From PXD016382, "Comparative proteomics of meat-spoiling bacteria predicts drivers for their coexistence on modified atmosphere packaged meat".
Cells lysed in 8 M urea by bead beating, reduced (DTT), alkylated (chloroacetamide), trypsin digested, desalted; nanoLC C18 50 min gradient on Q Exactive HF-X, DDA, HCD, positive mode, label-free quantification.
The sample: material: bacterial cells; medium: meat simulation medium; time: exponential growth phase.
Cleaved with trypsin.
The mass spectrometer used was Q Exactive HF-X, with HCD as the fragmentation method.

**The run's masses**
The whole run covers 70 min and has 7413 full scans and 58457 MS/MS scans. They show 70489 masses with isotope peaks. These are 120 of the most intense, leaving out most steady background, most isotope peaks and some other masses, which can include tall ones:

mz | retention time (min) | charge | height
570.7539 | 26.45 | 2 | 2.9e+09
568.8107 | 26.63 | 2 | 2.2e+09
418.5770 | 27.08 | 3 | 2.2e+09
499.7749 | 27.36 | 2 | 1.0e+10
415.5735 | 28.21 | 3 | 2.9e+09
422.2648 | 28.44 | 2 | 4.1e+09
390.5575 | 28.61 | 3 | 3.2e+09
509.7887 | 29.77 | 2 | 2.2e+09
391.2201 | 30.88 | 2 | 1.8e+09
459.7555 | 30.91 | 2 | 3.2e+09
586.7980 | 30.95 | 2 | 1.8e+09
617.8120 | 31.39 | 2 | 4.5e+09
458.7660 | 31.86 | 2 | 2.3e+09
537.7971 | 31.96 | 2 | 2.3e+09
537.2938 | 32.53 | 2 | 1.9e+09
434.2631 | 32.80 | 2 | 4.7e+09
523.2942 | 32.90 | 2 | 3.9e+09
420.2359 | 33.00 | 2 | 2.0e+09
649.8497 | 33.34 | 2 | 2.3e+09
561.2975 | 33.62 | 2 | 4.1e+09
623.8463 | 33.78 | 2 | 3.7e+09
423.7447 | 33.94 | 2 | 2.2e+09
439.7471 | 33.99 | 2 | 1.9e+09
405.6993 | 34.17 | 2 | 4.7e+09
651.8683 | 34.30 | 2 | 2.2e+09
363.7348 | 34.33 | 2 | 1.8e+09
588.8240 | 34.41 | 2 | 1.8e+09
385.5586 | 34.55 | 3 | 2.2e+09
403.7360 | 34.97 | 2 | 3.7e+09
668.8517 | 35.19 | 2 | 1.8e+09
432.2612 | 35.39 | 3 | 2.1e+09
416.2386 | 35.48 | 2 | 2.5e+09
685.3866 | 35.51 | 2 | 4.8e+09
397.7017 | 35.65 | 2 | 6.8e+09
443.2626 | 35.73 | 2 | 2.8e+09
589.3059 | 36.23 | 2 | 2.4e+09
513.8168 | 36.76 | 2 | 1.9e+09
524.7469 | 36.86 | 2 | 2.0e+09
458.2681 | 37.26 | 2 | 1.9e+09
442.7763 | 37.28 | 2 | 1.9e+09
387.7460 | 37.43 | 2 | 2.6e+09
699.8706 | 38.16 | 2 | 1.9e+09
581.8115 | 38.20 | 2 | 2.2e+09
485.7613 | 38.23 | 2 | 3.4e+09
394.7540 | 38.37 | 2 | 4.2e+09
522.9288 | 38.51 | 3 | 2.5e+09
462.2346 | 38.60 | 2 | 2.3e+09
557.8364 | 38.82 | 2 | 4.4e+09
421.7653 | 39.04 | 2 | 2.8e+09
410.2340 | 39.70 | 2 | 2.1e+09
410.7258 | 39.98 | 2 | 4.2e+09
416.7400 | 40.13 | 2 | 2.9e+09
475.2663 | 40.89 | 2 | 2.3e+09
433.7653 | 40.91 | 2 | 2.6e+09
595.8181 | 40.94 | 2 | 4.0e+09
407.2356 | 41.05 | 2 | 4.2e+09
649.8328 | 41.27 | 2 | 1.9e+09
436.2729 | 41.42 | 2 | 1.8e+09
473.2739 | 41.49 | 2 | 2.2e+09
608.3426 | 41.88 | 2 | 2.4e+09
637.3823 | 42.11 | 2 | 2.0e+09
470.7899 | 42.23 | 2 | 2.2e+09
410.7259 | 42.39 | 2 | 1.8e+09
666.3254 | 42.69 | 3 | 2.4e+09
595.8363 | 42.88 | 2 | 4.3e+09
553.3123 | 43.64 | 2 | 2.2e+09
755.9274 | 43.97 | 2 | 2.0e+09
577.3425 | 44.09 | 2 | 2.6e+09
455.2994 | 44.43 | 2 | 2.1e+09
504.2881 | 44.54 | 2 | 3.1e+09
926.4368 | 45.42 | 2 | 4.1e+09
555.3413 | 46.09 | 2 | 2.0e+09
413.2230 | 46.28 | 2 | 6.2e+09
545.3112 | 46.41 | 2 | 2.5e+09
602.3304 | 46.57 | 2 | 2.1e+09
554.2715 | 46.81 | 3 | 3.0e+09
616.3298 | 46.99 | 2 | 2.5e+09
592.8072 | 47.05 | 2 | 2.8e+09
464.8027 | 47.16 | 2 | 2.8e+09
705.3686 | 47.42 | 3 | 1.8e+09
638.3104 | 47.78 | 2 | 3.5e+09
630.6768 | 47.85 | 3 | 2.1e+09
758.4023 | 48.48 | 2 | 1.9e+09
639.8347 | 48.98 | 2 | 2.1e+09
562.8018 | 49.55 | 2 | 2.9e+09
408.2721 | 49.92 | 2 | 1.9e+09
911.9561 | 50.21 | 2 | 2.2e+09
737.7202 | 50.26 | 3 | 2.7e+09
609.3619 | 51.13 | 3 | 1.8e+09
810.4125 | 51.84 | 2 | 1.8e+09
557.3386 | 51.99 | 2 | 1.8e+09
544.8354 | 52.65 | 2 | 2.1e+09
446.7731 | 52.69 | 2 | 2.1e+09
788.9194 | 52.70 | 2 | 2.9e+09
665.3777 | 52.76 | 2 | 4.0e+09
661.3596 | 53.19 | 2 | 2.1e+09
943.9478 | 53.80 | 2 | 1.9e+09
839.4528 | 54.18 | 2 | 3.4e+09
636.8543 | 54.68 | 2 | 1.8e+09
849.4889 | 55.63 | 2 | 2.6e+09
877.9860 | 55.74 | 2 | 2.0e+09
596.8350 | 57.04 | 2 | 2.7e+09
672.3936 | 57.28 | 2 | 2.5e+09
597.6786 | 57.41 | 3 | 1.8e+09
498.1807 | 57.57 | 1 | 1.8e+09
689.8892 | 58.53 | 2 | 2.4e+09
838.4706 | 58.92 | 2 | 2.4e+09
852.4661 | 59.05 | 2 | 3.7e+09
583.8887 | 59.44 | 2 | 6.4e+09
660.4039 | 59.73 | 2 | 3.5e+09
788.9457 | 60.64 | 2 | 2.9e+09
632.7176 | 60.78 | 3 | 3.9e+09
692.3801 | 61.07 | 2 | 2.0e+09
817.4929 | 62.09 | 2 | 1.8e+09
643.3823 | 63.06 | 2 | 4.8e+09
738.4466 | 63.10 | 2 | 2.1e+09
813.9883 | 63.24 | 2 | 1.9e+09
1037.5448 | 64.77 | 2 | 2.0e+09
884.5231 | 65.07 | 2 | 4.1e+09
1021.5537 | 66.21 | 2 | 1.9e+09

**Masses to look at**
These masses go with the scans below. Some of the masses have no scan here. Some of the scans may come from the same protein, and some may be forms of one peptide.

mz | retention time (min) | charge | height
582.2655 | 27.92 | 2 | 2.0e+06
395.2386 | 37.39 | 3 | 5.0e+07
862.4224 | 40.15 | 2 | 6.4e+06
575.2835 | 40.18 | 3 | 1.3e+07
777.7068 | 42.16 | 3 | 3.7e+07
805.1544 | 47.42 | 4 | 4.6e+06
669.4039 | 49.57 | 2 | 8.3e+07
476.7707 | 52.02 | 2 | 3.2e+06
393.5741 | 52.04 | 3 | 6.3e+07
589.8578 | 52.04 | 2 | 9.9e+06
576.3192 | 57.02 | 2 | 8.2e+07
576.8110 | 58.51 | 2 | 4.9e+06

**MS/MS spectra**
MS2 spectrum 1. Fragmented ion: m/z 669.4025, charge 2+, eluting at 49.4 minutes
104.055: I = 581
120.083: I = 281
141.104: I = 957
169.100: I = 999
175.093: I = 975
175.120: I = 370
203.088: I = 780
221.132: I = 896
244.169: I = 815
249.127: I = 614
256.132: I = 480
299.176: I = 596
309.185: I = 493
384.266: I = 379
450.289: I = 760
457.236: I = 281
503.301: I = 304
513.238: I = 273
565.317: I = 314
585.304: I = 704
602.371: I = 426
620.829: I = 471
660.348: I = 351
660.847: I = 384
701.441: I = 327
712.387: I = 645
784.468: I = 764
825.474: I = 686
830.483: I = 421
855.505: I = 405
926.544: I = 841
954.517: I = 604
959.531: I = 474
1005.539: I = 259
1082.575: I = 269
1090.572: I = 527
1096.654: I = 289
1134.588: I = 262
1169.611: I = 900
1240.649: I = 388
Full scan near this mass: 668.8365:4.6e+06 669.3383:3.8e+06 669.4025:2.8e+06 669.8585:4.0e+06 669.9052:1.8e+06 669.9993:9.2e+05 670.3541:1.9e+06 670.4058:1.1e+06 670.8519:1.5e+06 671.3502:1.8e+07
What each peak is:
y7: 784.468
y8: 855.505
y9: 926.544
y11: 1096.654
b4: 299.176
Possible identities:
#1 AGIGIAAPQIAVEK [good]
From: Peptide deformylase (defB, A0A1D2K9P2)
Probable co-eluting peptide: TFMEEVVVQTR/2 at m/z 669.85, with y1 175.120, b2 249.127, y4 503.301, y5 602.371, y6 701.441, y7 830.483, y8 959.531, y9 1090.572

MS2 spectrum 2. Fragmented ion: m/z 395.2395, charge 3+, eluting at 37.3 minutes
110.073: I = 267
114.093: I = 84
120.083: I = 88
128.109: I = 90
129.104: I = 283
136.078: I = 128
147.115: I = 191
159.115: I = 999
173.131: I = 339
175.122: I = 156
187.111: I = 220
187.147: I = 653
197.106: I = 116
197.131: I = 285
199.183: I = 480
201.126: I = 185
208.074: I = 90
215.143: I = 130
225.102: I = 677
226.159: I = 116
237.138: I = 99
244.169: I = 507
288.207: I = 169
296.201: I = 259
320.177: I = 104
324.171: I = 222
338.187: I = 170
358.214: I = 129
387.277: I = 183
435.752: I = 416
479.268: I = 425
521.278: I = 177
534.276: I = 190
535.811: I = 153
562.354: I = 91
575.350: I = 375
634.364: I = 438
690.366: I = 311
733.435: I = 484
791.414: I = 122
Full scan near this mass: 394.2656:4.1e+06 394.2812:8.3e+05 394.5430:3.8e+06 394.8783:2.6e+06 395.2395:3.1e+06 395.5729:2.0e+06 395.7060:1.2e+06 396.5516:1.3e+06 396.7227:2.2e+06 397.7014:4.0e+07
What each peak is:
y1: 147.115
y2: 244.169
y3: 358.214
y4: 521.278
y5: 634.364
y6: 733.435
y7++: 435.752
y8++: 479.268
y9++: 535.811
y1-H2O: 129.104
y2-H2O: 226.159
b3-H2O: 296.201
a2: 199.183
int(ISH-H2O): 320.177
int(SHV): 324.171
int(ISH): 338.187
immonium H: 110.073
immonium Y: 136.078
Possible identities:
#1 LISHVLYNPK [firm]
From: Peptide deformylase (defB, A0A1D2K9P2)

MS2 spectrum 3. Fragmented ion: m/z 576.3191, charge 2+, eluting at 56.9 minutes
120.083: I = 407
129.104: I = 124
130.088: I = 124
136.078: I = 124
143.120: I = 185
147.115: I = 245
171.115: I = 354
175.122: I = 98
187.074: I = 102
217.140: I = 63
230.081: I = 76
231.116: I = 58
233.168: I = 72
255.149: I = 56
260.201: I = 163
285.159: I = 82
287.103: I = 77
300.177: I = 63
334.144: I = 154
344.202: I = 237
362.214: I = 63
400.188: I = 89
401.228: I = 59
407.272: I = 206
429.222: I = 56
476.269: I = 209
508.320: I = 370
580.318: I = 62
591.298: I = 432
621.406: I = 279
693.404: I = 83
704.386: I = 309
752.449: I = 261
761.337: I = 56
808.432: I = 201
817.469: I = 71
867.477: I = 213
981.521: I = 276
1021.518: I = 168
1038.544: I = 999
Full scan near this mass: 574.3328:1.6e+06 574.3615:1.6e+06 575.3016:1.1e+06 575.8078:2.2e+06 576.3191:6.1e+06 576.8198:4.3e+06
What each peak is:
y1: 147.115
y2: 260.201
y3: 407.272
y4: 508.320
y5: 621.406
y6: 752.449
y7: 867.477
y8: 981.521
y9: 1038.544
b2: 171.115
b3: 285.159
b4: 400.188
y1-H2O: 129.104
y1-NH3: 130.088
y9-NH3: 1021.518
a2: 143.120
int(ND): 230.081
int(GND): 287.103
int(LTF-H2O): 344.202
int(LTF): 362.214
immonium F: 120.083
Possible identities:
#1 IGNDMLTFLK [firm]
From: Peptide deformylase (defB, A0A1D2K9P2)

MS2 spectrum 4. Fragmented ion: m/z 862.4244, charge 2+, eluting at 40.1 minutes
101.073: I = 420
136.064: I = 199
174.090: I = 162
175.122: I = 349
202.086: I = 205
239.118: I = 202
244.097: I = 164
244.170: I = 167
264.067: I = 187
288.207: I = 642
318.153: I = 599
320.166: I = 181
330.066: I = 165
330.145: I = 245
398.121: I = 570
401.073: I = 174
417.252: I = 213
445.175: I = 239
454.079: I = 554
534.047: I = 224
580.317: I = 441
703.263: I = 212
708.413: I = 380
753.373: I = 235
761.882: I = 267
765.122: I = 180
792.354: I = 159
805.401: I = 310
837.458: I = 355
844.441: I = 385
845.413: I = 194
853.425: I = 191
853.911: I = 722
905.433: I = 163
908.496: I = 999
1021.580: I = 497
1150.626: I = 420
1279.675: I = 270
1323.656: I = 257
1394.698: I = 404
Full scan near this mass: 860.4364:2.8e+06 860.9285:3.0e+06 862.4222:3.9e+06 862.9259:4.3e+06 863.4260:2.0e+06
What each peak is:
y1: 175.122
y2: 288.207
y3: 417.252
y4: 580.317
y5: 708.413
y6: 837.458
y7: 908.496
y8: 1021.580
y9: 1150.626
y10: 1279.675
y11: 1394.698
y12++: 761.882
y13++: 805.401
b2: 202.086
b3: 330.145
b4: 445.175
b6: 703.263
y12-NH3++: 753.373
a2: 174.090
prec-H2O++: 853.425
prec-NH3++: 853.911
int(QD): 244.097
immonium Q: 101.073
Possible identities:
#1 NSQDEEIAEKYELR [firm]
From: Peptide deformylase (defB, A0A1D2K9P2)

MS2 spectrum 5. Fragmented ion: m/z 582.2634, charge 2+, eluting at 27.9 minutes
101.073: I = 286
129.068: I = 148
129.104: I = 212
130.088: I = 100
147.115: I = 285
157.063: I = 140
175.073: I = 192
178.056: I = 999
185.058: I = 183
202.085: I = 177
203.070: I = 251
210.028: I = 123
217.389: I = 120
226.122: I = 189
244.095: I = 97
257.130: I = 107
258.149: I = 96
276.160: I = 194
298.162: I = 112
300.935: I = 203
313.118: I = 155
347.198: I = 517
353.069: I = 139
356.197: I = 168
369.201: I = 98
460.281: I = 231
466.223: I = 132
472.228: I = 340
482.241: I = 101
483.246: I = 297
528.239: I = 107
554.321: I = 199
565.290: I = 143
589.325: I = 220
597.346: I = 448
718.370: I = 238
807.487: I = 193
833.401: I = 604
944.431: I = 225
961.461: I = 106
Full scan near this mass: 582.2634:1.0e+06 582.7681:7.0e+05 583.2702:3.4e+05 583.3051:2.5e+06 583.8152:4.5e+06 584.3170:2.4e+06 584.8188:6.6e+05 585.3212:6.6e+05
What each peak is:
y1: 147.115
y2: 276.160
y3: 347.198
y4: 460.281
y5: 589.325
y6: 718.370
y7: 833.401
y8: 961.461
b2: 203.070
y1-H2O: 129.104
y1-NH3: 130.088
y2-H2O: 258.149
y8-NH3: 944.431
y8-H2O++: 472.228
b2-H2O: 185.058
b3-H2O: 313.118
a2: 175.073
int(QD): 244.095
immonium Q: 101.073
Possible identities:
#1 N[Deamidated]SQDEEIAEK [firm]
From: Peptide deformylase (defB, A0A1D2K9P2)

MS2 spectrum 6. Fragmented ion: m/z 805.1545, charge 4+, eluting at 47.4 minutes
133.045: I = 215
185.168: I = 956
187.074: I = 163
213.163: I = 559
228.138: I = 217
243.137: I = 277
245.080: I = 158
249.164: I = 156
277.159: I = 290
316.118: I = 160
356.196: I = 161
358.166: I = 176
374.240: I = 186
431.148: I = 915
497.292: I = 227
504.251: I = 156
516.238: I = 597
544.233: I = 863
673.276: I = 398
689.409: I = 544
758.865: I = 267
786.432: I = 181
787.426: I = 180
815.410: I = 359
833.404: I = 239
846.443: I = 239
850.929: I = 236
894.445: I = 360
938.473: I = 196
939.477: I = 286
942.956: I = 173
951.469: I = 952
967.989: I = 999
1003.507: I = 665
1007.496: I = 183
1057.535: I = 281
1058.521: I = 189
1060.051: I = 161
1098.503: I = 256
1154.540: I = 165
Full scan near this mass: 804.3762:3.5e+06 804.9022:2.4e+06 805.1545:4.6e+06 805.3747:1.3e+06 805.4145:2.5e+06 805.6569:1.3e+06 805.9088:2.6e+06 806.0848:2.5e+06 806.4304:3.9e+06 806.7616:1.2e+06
What each peak is:
y15++: 846.443
y17++: 939.477
y18++: 967.989
y19++: 1003.507
y20++: 1060.051
b2: 213.163
b9: 938.473
b10: 1098.503
a2: 185.168
int(EDA): 316.118
immonium C(cam): 133.045
Possible identities:
#1 IVSHSVEDAC[Carbamidomethyl]LAGGEGC[Carbamidomethyl]LSVDRDVPGYVVR isolated at M+1 [tentative]
From: Peptide deformylase (defB, A0A1D2K9P2), if the peptide is right

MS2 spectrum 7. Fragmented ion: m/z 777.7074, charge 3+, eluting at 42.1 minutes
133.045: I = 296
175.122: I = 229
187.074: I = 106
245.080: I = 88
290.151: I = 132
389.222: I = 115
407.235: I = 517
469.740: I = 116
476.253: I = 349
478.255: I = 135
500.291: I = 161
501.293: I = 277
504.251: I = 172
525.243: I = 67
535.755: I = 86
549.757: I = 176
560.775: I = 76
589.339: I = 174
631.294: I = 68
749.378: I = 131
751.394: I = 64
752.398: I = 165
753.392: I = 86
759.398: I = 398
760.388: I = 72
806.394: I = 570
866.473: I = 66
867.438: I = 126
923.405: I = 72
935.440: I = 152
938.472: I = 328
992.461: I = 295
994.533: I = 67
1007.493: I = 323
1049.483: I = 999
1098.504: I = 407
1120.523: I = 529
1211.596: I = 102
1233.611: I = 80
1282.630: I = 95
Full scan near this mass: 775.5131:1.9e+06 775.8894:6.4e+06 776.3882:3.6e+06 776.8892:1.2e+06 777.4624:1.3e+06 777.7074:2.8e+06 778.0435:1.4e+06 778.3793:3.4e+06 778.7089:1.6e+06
What each peak is:
y1: 175.122
y2: 290.151
y3: 389.222
y4: 476.253
y5: 589.339
y6: 749.378
y7: 806.394
y8: 935.440
y9: 992.461
y10: 1049.483
y10++: 525.243
y11: 1120.523
y12: 1233.611
b7: 752.398
b8: 867.438
b9: 938.472
b9++: 469.740
b10: 1098.504
b10++: 549.757
b11: 1211.596
b12: 1282.630
int(DA): 187.074
int(ED): 245.080
immonium C(cam): 133.045
Possible identities:
#1 IVSHSVEDAC[Carbamidomethyl]LAGGEGC[Carbamidomethyl]LSVDR [firm]
From: Peptide deformylase (defB, A0A1D2K9P2)

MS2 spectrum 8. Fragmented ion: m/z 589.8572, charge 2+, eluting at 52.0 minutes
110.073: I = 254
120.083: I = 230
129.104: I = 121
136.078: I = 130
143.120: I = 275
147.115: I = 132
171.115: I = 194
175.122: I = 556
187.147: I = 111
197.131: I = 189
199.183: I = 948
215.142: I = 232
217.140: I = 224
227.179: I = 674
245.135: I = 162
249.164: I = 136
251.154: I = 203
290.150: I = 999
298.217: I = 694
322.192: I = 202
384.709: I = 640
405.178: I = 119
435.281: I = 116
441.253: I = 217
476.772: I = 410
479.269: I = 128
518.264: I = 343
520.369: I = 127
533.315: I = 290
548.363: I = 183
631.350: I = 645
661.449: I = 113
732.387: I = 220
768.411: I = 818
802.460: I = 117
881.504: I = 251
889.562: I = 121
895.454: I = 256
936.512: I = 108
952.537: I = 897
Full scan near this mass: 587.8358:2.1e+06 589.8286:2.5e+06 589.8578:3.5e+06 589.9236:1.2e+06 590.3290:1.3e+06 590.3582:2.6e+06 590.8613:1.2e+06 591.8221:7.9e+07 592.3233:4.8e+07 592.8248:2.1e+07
What each peak is:
y1: 175.122
y2: 290.150
y3: 405.178
y4: 518.264
y5: 631.350
y6: 768.411
y6++: 384.709
y7: 881.504
y7++: 441.253
y8: 952.537
y8++: 476.772
y9++: 533.315
b2: 227.179
b3: 298.217
b5: 548.363
b6: 661.449
b8: 889.562
a2: 199.183
a5: 520.369
int(LH): 251.154
int(ALH): 322.192
int(IALH): 435.281
int(HLLD): 479.269
immonium H: 110.073
Possible identities:
#1 IIALHLLDDR [firm]
From: Peptide deformylase (defB, A0A1D2K9P2)

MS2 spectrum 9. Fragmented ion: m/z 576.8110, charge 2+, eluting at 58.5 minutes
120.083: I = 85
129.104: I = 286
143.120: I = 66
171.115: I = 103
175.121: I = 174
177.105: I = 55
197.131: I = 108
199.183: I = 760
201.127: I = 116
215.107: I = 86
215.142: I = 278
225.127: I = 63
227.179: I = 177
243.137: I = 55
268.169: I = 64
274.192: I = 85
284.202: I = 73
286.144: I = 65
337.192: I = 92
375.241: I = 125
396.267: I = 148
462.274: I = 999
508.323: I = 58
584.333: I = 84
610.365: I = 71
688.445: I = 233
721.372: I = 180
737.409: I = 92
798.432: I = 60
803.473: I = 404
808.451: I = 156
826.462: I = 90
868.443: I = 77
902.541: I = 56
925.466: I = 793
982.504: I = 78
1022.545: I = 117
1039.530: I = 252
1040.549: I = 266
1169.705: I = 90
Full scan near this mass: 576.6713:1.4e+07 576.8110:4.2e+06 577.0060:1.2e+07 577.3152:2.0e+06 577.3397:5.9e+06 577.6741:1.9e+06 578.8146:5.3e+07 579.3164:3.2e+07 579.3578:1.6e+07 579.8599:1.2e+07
Against scan 3, the neutral mass is about 0.98 Da heavier. The peaks in common include scan 3's b2 and y4. Shifted by that mass: scan 3's b3 to 286.144, y8 to 982.504, y9 to 1039.530.
What each peak is:
y4: 508.323
y8: 982.504
y9: 1039.530
b2: 171.115
b3: 286.144
y1-H2O: 129.104
a2: 143.120
immonium F: 120.083
Possible identities:
#1 IGN[Deamidated]DMLTFLK [fair]
From: Peptide deformylase (defB, A0A1D2K9P2), if the peptide is right

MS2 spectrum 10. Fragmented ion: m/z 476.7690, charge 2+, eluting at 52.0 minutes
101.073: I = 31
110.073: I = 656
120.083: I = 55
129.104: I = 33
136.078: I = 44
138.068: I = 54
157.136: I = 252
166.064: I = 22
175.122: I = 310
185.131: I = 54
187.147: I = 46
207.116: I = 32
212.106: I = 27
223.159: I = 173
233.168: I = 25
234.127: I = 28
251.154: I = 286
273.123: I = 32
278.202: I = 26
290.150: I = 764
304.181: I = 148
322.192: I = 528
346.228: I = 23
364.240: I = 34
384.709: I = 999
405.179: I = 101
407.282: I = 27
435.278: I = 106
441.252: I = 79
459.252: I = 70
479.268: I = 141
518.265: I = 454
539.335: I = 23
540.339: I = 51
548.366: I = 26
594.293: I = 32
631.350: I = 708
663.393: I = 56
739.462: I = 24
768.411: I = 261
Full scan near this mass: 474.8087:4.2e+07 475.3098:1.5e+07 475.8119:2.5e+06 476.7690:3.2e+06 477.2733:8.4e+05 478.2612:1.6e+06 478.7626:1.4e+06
Compared with scan 8, the neutral mass is about 226.18 Da lighter. The two peak together, so the shorter may have broken off the longer in the ion source. The peaks in common include scan 8's y1, y2, y3, y4, y5, y6, y6++ and y7++. Shifted by that mass: that scan's b5 to 322.192 (b3 here), b6 to 435.278 (b4 here), b8 to 663.393 (b6 here).
What each peak is:
y1: 175.122
y2: 290.150
y3: 405.179
y4: 518.265
y5: 631.350
y6: 768.411
y6++: 384.709
y7++: 441.252
b2: 185.131
b3: 322.192
b4: 435.278
b5: 548.366
b6: 663.393
y2-NH3: 273.123
b3-H2O: 304.181
a2: 157.136
a4: 407.282
int(LH-CO): 223.159
int(LH): 251.154
int(LHL): 364.240
int(HLLD): 479.268
immonium H: 110.073
Possible identities:
#1 ALHLLDDR [firm]
From: Peptide deformylase (defB, A0A1D2K9P2)

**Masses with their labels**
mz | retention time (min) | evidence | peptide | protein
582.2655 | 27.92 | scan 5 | N[Deamidated]SQDEEIAEK | defB
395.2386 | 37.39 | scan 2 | LISHVLYNPK | defB
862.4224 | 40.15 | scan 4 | NSQDEEIAEKYELR | defB
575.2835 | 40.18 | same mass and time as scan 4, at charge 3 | NSQDEEIAEKYELR | defB
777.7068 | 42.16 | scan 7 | IVSHSVEDAC[Carbamidomethyl]LAGGEGC[Carbamidomethyl]LSVDR | defB
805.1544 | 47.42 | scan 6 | IVSHSVEDAC[Carbamidomethyl]LAGGEGC[Carbamidomethyl]LSVDRDVPGYVVR isolated at M+1 (uncertain) | defB, if the peptide is right
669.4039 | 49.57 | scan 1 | AGIGIAAPQIAVEK | defB
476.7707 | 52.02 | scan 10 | ALHLLDDR | defB
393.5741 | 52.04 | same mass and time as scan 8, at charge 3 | IIALHLLDDR | defB
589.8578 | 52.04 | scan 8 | IIALHLLDDR | defB
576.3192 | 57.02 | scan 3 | IGNDMLTFLK | defB
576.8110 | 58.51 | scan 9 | IGN[Deamidated]DMLTFLK (uncertain) | defB, if the peptide is right

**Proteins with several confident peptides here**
- Scans 1, 2, 3, 4, 5, 7, 8 and 10: 8 peptides of Peptide deformylase (defB, A0A1D2K9P2). These scans cover residues 33-70, 72-81 and 84-115 of its 183 residues. Scans 6 and 9 may belong here too.